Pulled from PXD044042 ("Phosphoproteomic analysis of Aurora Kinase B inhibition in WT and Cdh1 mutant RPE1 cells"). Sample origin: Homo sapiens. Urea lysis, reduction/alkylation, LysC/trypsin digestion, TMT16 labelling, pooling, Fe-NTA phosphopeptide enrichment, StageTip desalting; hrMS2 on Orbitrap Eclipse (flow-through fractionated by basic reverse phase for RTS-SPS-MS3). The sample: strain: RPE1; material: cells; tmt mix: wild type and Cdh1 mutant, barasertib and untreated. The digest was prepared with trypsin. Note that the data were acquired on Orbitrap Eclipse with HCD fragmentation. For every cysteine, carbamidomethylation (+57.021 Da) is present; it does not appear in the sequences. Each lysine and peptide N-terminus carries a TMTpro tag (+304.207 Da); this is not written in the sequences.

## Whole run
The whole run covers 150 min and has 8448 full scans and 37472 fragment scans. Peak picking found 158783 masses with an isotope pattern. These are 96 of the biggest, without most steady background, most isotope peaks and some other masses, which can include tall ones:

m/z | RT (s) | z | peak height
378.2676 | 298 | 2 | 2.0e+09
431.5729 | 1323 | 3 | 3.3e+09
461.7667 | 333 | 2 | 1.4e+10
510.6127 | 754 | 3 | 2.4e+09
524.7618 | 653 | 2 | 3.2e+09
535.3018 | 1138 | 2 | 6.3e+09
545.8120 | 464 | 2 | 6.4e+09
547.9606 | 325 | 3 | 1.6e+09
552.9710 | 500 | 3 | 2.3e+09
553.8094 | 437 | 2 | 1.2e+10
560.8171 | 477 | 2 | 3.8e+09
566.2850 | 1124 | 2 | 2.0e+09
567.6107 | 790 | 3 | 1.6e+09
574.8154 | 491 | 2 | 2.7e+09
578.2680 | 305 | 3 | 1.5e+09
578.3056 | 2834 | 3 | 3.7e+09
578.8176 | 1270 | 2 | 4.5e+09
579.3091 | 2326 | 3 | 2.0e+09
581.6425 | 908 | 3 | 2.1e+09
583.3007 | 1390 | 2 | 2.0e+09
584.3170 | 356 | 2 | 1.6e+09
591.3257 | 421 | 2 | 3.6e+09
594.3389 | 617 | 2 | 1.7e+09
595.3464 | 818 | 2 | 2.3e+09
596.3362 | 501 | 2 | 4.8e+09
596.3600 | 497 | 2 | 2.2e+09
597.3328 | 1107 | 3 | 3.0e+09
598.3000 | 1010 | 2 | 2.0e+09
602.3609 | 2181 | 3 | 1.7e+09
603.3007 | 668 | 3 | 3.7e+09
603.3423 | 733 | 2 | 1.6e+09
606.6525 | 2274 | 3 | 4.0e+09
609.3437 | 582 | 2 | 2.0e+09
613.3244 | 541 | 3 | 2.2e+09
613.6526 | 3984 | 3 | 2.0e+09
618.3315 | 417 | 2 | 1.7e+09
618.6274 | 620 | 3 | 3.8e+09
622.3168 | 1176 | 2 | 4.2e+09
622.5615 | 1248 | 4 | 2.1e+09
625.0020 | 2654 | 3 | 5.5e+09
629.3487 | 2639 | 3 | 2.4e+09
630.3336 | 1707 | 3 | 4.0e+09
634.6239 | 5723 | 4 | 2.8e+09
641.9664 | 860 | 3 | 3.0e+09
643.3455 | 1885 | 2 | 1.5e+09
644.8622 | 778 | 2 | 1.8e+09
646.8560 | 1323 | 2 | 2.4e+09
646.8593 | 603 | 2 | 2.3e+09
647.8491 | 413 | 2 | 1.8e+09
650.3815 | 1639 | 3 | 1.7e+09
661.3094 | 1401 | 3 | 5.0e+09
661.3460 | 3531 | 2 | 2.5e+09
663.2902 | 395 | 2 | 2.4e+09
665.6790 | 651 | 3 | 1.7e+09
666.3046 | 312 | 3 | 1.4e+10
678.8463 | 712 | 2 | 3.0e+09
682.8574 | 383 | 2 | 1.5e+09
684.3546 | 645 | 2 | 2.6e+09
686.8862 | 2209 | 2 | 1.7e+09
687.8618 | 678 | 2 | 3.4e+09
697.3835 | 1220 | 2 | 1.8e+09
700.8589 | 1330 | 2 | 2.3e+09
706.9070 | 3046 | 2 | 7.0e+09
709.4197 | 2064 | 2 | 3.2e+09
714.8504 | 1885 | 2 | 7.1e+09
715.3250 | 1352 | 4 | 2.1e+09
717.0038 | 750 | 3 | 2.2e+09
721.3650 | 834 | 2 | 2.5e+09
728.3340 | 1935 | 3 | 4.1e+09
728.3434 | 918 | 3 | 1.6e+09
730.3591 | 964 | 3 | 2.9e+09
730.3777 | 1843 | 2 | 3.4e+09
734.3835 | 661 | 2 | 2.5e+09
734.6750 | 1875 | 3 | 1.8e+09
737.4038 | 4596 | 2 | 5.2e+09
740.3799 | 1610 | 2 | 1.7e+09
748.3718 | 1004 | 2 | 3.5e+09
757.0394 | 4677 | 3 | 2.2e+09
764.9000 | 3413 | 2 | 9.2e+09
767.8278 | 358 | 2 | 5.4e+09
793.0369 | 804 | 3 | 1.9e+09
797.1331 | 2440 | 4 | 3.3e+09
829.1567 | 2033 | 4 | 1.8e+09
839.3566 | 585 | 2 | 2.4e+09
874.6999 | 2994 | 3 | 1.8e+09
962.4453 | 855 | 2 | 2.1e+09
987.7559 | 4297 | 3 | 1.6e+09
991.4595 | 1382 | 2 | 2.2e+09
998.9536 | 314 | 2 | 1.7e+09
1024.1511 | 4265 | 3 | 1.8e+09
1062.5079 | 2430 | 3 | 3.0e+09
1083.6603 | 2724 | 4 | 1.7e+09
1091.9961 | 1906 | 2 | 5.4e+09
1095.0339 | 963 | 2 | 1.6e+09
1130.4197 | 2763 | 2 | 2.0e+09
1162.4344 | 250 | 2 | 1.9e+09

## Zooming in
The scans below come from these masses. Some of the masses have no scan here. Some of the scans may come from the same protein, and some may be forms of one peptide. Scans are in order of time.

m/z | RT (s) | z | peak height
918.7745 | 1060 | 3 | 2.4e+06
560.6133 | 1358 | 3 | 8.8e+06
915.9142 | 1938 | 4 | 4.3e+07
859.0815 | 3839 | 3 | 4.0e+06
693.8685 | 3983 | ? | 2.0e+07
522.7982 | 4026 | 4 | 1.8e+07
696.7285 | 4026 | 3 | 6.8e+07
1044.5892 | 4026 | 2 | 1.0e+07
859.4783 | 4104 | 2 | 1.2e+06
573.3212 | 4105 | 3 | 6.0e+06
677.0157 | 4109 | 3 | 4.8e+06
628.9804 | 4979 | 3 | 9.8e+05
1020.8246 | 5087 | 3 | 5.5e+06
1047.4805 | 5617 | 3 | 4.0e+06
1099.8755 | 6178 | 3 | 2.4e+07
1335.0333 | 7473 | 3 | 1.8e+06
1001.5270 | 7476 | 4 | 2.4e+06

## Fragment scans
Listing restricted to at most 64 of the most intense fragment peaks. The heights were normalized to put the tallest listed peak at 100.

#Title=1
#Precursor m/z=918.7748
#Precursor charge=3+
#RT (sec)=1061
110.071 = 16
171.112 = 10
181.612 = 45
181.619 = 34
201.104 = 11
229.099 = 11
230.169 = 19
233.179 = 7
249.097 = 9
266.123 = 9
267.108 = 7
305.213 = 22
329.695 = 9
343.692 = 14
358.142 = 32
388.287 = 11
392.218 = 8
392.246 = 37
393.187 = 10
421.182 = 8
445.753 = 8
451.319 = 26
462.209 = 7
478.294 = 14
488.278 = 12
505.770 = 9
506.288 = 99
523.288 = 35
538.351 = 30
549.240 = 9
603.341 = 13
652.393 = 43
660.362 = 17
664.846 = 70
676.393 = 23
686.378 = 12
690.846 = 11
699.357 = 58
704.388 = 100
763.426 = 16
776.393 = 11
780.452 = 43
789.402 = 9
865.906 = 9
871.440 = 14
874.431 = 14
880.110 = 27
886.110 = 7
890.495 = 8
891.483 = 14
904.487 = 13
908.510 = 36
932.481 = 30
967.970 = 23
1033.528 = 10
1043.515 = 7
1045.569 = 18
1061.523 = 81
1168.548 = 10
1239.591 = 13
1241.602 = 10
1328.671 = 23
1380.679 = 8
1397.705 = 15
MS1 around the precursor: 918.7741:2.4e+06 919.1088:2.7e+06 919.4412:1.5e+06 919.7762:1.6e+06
Candidate sequences: {"SNPTPMEPTS(ph)PGEHQQNSK": "98%"}
Source protein: Protein FAM193A (FAM193A, P78312)
Peak identities:
110.071 → imm. H
201.104 → int. PM-CO
229.099 → int. PM
249.097 → int. EH-H2O
266.123 → int. HQ
267.108 → int. EH
305.213 → whole tag
358.142 → int. PME
392.246 → b1
421.182 → int. PGEH
445.753 → y5-H2O++
451.319 → y1
478.294 → a2
488.278 → b2-H2O
506.288 → b2
523.288 → y6++
538.351 → y2
549.240 → int. PGEHQ
603.341 → b3
652.393 → y3
664.846 → y9++
676.393 → a4
686.378 → b4-H2O
699.357 → y10-H3PO4++
704.388 → b4
763.426 → y4-NH3
780.452 → y4
886.110 → parent-H3PO4+++
890.495 → y5-H2O
891.483 → y5-NH3
904.487 → a6
908.510 → y5
932.481 → b6
1033.528 → a7
1043.515 → b7-H2O
1045.569 → y6
1061.523 → b7
1241.602 → b9-H2O
1397.705 → y10-H3PO4

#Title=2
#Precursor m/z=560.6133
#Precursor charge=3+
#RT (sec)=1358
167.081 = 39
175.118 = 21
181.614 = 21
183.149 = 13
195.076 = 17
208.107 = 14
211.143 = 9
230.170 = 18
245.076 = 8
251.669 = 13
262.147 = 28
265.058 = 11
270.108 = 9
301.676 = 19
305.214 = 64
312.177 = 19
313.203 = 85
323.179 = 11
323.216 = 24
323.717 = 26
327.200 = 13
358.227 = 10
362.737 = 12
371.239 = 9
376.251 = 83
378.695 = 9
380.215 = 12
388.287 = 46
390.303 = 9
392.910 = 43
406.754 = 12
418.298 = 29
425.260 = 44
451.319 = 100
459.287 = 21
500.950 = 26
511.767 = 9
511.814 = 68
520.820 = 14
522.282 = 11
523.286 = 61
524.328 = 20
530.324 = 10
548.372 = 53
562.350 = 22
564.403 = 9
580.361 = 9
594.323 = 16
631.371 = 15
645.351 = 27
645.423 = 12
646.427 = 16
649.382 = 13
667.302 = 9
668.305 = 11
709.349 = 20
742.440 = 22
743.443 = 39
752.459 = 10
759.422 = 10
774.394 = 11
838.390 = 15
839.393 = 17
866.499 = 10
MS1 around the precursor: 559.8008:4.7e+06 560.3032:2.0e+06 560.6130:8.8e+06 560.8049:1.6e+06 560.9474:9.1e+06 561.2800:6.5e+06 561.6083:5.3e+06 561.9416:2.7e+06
Candidate sequences: no confident match

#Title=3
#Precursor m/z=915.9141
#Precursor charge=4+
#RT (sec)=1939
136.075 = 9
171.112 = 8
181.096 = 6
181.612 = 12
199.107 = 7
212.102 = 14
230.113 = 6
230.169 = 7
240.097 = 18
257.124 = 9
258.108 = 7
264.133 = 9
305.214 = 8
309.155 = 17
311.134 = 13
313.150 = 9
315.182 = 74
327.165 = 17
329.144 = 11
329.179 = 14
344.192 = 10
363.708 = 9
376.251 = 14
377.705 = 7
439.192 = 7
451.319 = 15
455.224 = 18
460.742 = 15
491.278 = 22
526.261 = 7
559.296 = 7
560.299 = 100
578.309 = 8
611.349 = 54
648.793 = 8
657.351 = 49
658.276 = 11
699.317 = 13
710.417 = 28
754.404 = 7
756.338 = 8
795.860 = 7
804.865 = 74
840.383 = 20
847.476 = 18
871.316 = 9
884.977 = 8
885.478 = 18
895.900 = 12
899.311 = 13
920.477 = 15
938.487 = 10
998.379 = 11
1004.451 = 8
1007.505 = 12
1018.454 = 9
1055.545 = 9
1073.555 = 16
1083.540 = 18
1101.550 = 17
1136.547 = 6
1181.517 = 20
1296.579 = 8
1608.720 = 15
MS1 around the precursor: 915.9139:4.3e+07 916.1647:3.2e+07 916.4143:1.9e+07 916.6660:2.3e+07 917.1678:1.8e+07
Candidate sequences: {"ADS(ph)PPPSYPTQQAEQAPNTCECHVCK": "99%"}
Source protein: Protein FAM193A (FAM193A, P78312)
Peak identities:
136.075 → imm. Y
171.112 → int. PT-CO
181.096 → int. PT-H2O
199.107 → int. PT
212.102 → int. PN
230.113 → int. TQ
240.097 → int. EQ-H2O
257.124 → int. QQ
258.108 → int. EQ
305.214 → whole tag
309.155 → int. PTQ-H2O
311.134 → int. QAE-H2O
313.150 → int. PNT
327.165 → int. PTQ
329.144 → int. QAE
376.251 → b1
451.319 → y1
455.224 → int. PTQQ
491.278 → b2
526.261 → int. PTQQA
560.299 → b3-H3PO4
611.349 → y2
648.793 → y7++
657.351 → b4-H3PO4
658.276 → b3
699.317 → y8++
710.417 → y3
754.404 → b5-H3PO4
756.338 → y9++
795.860 → y10-H2O++
804.865 → y10++
840.383 → y11++
847.476 → y4
895.900 → y12-NH3++
938.487 → b7-H3PO4
1004.451 → y14++
1007.505 → y5
1018.454 → b7-H2O
1101.550 → b8-H3PO4
1136.547 → y6
1181.517 → b8-H2O
1296.579 → b9
1608.720 → y10

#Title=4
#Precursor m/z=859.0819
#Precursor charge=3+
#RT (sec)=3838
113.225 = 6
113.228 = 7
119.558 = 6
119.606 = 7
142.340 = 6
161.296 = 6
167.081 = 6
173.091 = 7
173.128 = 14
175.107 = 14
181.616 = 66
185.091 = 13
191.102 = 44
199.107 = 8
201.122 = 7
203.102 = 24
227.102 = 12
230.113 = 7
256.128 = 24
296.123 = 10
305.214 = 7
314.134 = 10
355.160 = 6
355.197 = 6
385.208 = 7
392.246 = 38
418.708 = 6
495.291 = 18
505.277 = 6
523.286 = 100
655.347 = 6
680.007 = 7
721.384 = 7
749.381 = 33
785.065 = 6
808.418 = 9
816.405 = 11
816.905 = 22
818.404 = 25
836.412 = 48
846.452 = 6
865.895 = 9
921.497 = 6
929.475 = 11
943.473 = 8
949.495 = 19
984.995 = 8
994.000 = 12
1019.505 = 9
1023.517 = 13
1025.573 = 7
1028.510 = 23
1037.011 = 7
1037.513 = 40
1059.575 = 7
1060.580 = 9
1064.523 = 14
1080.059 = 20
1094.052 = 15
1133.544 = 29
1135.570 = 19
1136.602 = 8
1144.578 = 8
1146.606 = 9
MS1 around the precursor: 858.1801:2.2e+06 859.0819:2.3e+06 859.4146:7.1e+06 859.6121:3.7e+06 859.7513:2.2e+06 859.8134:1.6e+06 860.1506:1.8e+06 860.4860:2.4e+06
Candidate sequences: not identified

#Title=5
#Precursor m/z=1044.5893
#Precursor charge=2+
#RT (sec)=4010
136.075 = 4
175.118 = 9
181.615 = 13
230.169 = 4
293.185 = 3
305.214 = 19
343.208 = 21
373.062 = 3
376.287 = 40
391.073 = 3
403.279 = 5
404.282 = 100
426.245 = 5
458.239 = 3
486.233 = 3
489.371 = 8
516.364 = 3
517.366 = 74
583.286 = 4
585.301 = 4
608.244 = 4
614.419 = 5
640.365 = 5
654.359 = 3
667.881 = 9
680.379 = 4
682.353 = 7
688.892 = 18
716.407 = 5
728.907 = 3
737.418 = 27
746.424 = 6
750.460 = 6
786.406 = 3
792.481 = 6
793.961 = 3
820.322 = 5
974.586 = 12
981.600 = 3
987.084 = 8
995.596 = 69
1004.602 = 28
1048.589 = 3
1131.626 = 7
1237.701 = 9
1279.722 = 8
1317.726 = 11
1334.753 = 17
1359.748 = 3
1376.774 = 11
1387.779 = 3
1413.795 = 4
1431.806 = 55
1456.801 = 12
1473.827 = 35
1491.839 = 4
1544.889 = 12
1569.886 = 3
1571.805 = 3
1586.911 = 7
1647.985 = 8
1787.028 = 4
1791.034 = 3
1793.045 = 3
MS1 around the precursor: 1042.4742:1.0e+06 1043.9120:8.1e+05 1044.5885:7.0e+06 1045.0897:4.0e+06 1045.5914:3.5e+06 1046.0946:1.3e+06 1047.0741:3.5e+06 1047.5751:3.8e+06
Candidate sequences: {"VLPPPAGYVPIRT(ph)PAR": "99%"}
Source protein: Splicing factor 3B subunit 1 (SF3B1, O75533)
Peak identities:
136.075 → imm. Y
175.118 → y1
305.214 → whole tag
343.208 → y3
376.287 → a1
404.282 → b1
426.245 → y4-H3PO4
486.233 → int. PPAGY
489.371 → a2
517.366 → b2
583.286 → int. PPPAGY
585.301 → int. PPAGYV
614.419 → b3
640.365 → y12-H3PO4++
688.892 → y13-H3PO4++
737.418 → y14-H3PO4++
786.406 → y14++
792.481 → y7-H3PO4
793.961 → y15-H3PO4++
995.596 → parent-H3PO4++
1279.722 → y12-H3PO4
1376.774 → y13-H3PO4
1473.827 → y14-H3PO4
1571.805 → y14
1586.911 → y15-H3PO4
1647.985 → b13-H3PO4

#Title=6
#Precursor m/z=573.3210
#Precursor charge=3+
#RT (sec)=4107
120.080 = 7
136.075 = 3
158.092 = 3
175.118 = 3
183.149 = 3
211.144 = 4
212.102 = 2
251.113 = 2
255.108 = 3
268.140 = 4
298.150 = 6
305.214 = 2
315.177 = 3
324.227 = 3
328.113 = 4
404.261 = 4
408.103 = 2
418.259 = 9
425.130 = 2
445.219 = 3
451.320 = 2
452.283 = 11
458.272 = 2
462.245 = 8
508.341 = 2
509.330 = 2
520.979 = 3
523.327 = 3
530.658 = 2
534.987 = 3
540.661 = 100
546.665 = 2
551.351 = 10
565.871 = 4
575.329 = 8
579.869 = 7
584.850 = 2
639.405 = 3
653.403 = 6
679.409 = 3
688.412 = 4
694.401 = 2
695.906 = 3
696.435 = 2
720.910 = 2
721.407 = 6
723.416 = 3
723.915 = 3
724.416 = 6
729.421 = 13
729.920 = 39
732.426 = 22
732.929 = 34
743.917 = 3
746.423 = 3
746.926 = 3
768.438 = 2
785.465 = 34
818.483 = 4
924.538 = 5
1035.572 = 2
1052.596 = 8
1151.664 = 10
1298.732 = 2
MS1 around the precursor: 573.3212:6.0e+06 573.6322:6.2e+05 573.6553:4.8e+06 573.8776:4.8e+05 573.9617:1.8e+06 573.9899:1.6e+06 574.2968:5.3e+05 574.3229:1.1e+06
Candidate sequences: {"FVQRPLLFAS(ph)R": "99%"}
Source protein: G-protein coupled receptor 39 (GPR39, O43194)
Peak identities:
120.080 → imm. F
158.092 → y1-NH3
175.118 → y1
183.149 → int. PL-CO
211.144 → int. PL
305.214 → whole tag
315.177 → y3-H3PO4
324.227 → int. PLL
418.259 → b4++
452.283 → b1
458.272 → b5-NH3++
462.245 → y4-H3PO4
523.327 → b6++
540.661 → parent-H3PO4+++
551.351 → b2
575.329 → y5-H3PO4
579.869 → b7++
584.850 → y10-H3PO4++
653.403 → b8++
679.409 → b3
688.412 → y6-H3PO4
785.465 → y7-H3PO4
818.483 → b4-NH3

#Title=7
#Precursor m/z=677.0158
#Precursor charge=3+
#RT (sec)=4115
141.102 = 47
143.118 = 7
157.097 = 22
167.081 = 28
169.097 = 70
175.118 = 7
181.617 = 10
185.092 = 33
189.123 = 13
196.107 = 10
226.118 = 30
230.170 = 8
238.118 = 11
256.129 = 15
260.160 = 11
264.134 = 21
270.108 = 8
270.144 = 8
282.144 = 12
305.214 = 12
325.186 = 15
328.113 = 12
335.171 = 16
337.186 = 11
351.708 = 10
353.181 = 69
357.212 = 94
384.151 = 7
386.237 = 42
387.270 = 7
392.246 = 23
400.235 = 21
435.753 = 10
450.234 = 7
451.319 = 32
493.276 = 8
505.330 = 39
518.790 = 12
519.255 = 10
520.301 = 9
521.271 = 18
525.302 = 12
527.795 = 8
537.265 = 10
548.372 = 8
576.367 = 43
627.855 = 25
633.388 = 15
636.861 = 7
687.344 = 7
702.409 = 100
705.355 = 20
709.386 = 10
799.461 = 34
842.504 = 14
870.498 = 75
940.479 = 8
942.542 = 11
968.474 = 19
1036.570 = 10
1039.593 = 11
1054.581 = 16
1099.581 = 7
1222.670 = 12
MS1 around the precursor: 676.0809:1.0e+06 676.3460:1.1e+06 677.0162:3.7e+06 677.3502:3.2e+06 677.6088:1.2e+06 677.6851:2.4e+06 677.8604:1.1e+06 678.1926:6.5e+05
Candidate sequences: {"SLAGS(ph)PAPSPAPSPAPAGL": "99%"}
Source protein: Krueppel-like factor 16 (KLF16, Q9BXK1)
Peak identities:
189.123 → y2
226.118 → int. PAG
238.118 → int. APS-H2O
256.129 → int. APS
260.160 → y3
264.134 → int. PSP-H2O
282.144 → int. PSP
305.214 → whole tag
337.186 → int. PAPA
353.181 → int. PAPS
357.212 → y4
392.246 → b1
450.234 → int. PAPSP
505.330 → b2
521.271 → int. PAPSPA
525.302 → y6
537.265 → int. PSPAPS
548.372 → a3
576.367 → b3
633.388 → b4
702.409 → b5-H3PO4
709.386 → y8
799.461 → b6-H3PO4
870.498 → b7-H3PO4
940.479 → a7
968.474 → b7
1054.581 → b9-H3PO4
1222.670 → b11-H3PO4

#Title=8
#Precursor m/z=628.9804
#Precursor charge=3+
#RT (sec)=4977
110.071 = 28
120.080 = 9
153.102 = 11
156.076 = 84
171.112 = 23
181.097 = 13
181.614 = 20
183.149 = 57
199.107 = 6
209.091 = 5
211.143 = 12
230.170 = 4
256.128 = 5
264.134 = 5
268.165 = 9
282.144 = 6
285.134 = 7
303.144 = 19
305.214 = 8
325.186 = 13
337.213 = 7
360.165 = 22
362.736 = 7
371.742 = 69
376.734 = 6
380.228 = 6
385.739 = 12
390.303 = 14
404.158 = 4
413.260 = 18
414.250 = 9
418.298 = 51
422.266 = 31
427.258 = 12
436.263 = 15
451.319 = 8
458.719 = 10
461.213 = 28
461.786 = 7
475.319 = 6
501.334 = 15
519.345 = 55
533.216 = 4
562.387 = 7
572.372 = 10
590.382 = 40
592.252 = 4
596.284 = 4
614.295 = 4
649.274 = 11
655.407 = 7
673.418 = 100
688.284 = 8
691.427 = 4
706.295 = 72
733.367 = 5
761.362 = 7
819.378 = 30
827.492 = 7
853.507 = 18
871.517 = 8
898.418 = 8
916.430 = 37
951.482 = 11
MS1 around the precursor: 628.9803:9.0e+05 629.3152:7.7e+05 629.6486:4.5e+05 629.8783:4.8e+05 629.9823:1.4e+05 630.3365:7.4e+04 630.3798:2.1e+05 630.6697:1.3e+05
Candidate sequences: {"LTAT(ph)PTPLGGMTGFH": "95%"}
Source protein: Splicing factor 3B subunit 1 (SF3B1, O75533)
Peak identities:
110.071 → imm. H
120.080 → imm. F
156.076 → y1
171.112 → int. LG
181.097 → int. PT-H2O
183.149 → int. PL-CO
199.107 → int. PT
211.143 → int. PL
268.165 → int. PLG
285.134 → y2-H2O
303.144 → y2
305.214 → whole tag
325.186 → int. PLGG
360.165 → y3
390.303 → a1
418.298 → b1
458.719 → y9++
461.213 → y4
501.334 → b2-H2O
519.345 → b2
562.387 → a3
572.372 → b3-H2O
590.382 → b3
592.252 → y5
649.274 → y6
673.418 → b4-H3PO4
688.284 → y7-H2O
706.295 → y7
819.378 → y8
871.517 → b6-H3PO4
898.418 → y9-H2O
916.430 → y9
951.482 → b6-H2O

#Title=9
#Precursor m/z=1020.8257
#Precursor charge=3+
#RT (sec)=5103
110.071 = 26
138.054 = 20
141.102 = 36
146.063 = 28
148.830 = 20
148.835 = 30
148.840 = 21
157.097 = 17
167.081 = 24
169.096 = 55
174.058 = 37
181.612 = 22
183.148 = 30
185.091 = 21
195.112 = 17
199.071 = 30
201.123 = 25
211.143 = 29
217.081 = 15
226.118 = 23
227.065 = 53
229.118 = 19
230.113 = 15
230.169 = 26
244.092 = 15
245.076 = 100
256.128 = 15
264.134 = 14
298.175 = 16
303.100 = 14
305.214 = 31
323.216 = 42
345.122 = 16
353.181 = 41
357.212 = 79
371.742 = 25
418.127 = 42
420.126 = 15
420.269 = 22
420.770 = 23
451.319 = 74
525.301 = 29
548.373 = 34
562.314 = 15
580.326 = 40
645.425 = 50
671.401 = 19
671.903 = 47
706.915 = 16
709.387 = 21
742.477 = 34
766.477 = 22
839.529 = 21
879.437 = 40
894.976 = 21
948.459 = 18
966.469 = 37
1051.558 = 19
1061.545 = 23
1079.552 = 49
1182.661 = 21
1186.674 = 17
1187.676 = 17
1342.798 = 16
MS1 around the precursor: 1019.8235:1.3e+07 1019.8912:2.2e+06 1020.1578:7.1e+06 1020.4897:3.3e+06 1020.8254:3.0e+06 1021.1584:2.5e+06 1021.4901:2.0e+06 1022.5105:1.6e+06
Against scan 7, the neutral mass is about 1031.43 Da heavier. Recurring here: that scan's y4, y6 and y8.
Candidate sequences: {"STSPSDSLPCSLAGSPAPS(ph)PAPSPAPAGL": "75%", "STSPSDSLPCSLAGSPAPSPAPS(ph)PAPAGL": "10%", "something unlisted": "15%"}
Source protein: Krueppel-like factor 16 (KLF16, Q9BXK1)
Peak identities, assuming the first:
305.214 → whole tag
357.212 → y4
525.301 → y6
562.314 → b3-H2O
580.326 → b3
709.387 → y8
879.437 → b6
948.459 → b7-H2O
966.469 → b7
1051.558 → a8
1061.545 → b8-H2O
1079.552 → b8

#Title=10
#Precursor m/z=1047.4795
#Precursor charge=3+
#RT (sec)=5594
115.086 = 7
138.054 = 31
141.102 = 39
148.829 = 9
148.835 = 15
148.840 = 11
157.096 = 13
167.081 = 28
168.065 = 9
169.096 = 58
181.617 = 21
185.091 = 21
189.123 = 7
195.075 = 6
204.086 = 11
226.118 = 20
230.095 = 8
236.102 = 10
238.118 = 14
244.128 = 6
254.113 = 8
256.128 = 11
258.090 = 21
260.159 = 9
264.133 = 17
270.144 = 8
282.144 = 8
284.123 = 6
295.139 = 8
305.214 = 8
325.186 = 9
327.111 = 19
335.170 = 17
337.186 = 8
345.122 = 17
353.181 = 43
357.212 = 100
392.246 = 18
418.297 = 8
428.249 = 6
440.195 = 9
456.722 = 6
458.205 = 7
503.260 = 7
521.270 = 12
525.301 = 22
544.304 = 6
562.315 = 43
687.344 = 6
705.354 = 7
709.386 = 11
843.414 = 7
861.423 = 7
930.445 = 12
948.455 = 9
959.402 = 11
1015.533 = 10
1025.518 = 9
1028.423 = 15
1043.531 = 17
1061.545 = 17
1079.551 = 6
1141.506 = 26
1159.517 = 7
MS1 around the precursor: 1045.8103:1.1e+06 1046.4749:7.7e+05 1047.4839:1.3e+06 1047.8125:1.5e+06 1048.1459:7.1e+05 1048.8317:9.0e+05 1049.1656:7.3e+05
Candidate sequences: {"STS(ph)PSDSLPCSLAGSPAPS(ph)PAPSPAPAGL": "40%", "STS(ph)PSDSLPCSLAGS(ph)PAPSPAPSPAPAGL": "20%", "STS(ph)PSDSLPCSLAGSPAPSPAPS(ph)PAPAGL": "10%", "something unlisted": "30%"}
Source protein: Krueppel-like factor 16 (KLF16, Q9BXK1), if the peptide is right
Peak identities, assuming the first:
189.123 → y2
226.118 → int. PAG
238.118 → int. SPA-H2O
256.128 → int. SPA
260.159 → y3
264.133 → int. PSP-H2O
282.144 → int. PSP
305.214 → whole tag
327.111 → int. PCS-H2O
337.186 → int. PAPA
345.122 → int. PCS
353.181 → int. SPAP
357.212 → y4
392.246 → b1
428.249 → y5
458.205 → int. SLPC
521.270 → int. PAPSPA
525.301 → y6
562.315 → b3-H3PO4
709.386 → y8
861.423 → b6-H3PO4
948.455 → b7-H3PO4
959.402 → b6
1028.423 → b7-H2O
1061.545 → b8-H3PO4
1141.506 → b8-H2O
1159.517 → b8

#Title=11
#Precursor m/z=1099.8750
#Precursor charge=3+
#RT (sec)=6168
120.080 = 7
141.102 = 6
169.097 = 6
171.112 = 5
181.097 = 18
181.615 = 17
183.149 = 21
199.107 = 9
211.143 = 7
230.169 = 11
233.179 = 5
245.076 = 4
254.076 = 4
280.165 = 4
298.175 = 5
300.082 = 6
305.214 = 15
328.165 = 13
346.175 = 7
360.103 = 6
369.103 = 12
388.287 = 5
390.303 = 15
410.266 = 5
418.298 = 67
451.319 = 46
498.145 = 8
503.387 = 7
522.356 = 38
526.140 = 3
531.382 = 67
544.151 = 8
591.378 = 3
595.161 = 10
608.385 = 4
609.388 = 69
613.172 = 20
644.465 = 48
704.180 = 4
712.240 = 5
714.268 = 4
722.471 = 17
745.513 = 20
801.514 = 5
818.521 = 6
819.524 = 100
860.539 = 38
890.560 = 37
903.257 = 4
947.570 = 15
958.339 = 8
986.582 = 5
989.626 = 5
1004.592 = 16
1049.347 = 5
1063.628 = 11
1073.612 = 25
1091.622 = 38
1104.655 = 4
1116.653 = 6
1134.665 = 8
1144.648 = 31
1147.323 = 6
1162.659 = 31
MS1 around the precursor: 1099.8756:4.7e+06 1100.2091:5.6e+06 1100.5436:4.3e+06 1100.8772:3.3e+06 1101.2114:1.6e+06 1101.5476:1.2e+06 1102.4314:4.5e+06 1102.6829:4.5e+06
Candidate sequences: {"LILTDSGSAPTFCS(ph)DDEDVAPLSAK": "55%", "LILTDSGSAPT(ph)FCSDDEDVAPLSAK": "40%"}
Source protein: Protein FAM193A (FAM193A, P78312)
Peak identities, assuming the first:
120.080 → imm. F
141.102 → int. AP-CO
169.097 → int. AP
171.112 → int. VA
181.097 → int. PT-H2O
183.149 → int. PL-CO
199.107 → int. PT
211.143 → int. PL
245.076 → int. DE
280.165 → int. PLS-H2O
298.175 → int. PLS
305.214 → whole tag
328.165 → int. PTF-H2O
346.175 → int. PTF
360.103 → int. DDE
390.303 → a1
410.266 → y5++
418.298 → b1
451.319 → y1
503.387 → a2
522.356 → y2
531.382 → b2
591.378 → y3-H2O
609.388 → y3
644.465 → b3
722.471 → y4
745.513 → b4
801.514 → y5-H2O
819.524 → y5
860.539 → b5
890.560 → y6
947.570 → b6
986.582 → b7-H2O
989.626 → y7
1004.592 → b7
1063.628 → a8
1073.612 → b8-H2O
1091.622 → b8
1104.655 → y8
1134.665 → a9
1144.648 → b9-H2O
1162.659 → b9

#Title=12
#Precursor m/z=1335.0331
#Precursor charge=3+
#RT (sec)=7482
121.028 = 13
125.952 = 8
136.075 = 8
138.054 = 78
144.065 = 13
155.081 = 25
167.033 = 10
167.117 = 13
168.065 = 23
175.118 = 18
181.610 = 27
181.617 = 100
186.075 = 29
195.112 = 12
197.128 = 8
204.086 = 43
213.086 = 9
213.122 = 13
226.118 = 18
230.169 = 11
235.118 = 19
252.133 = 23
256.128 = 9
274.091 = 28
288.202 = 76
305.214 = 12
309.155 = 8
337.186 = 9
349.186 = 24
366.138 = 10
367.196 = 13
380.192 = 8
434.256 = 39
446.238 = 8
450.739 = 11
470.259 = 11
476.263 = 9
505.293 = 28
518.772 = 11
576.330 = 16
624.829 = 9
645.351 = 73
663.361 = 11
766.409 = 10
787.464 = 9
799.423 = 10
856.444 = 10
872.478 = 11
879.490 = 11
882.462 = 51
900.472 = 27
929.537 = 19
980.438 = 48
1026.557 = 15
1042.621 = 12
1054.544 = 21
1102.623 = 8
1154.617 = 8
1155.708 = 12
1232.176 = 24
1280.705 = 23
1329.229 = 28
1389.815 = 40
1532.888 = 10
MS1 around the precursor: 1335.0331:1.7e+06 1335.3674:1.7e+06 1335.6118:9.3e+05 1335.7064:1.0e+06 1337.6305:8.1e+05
Candidate sequences: {"EAAS(ph)PGTPGPPPPPPAASGPGPGAAAAPHLLAASILADLR via the M+1 peak": "85%", "EAASPGT(ph)PGPPPPPPAASGPGPGAAAAPHLLAASILADLR via the M+1 peak": "5%"}
Source protein: Krueppel-like factor 16 (KLF16, Q9BXK1)
Peak identities, assuming the first:
175.118 → y1
226.118 → int. PGA
252.133 → int. PGP
256.128 → int. PGT
288.202 → y2
305.214 → whole tag
309.155 → int. GPGP
337.186 → int. PPAA
349.186 → int. PGPP
380.192 → int. PGPGA
434.256 → b1
446.238 → int. PGPPP
505.293 → b2
576.330 → b3
645.351 → b4-H3PO4
787.464 → y7
799.423 → b6-H3PO4
900.472 → b7-H3PO4
929.537 → y9
980.438 → b7-H2O
1042.621 → y10
1054.544 → b9-H3PO4
1155.708 → y11
1389.815 → y13

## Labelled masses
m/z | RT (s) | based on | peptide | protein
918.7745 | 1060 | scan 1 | SNPTPMEPTS(ph)PGEHQQNSK | FAM193A
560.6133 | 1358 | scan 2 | unknown | -
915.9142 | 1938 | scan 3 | ADS(ph)PPPSYPTQQAEQAPNTCECHVCK | FAM193A
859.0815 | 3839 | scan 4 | unknown | -
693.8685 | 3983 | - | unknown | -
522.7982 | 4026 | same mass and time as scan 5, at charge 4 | VLPPPAGYVPIRT(ph)PAR | SF3B1
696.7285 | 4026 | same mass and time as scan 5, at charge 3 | VLPPPAGYVPIRT(ph)PAR | SF3B1
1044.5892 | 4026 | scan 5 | VLPPPAGYVPIRT(ph)PAR | SF3B1
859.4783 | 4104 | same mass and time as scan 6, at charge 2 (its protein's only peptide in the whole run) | FVQRPLLFAS(ph)R | GPR39 (rests on one peptide)
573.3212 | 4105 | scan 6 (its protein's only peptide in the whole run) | FVQRPLLFAS(ph)R | GPR39 (rests on one peptide)
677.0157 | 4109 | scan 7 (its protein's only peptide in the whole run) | SLAGS(ph)PAPSPAPSPAPAGL | KLF16 (rests on one peptide)
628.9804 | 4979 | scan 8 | LTAT(ph)PTPLGGMTGFH | SF3B1
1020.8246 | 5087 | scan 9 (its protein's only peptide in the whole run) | STSPSDSLPCSLAGSPAPS(ph)PAPSPAPAGL (site uncertain) | KLF16 (rests on one peptide)
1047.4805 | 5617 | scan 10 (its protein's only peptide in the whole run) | STS(ph)PSDSLPCSLAGSPAPS(ph)PAPSPAPAGL (only a guess) | KLF16, if the peptide is right (rests on one peptide)
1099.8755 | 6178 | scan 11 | LILTDSGSAPTFCS(ph)DDEDVAPLSAK (site uncertain) | FAM193A
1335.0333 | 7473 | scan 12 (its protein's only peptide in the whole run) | EAAS(ph)PGTPGPPPPPPAASGPGPGAAAAPHLLAASILADLR via the M+1 peak (site uncertain) | KLF16 (rests on one peptide)
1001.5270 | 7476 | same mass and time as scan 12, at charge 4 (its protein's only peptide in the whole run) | EAAS(ph)PGTPGPPPPPPAASGPGPGAAAAPHLLAASILADLR via the M+1 peak (site uncertain) | KLF16 (rests on one peptide)

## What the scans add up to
- Scans 1, 3 and 11: 3 peptides of Protein FAM193A (FAM193A, P78312). These scans cover residues 280-304, 391-416 and 1120-1138 of its 1265 residues.
- Scans 5 and 8: 2 peptides of Splicing factor 3B subunit 1 (SF3B1, O75533). These scans cover residues 414-429 and 431-445 of its 1304 residues.
- Scans 7, 9 and 12: 3 peptides of Krueppel-like factor 16 (KLF16, Q9BXK1). These scans cover residues 49-88 and 224-252 of its 252 residues. Scan 10 may belong here too.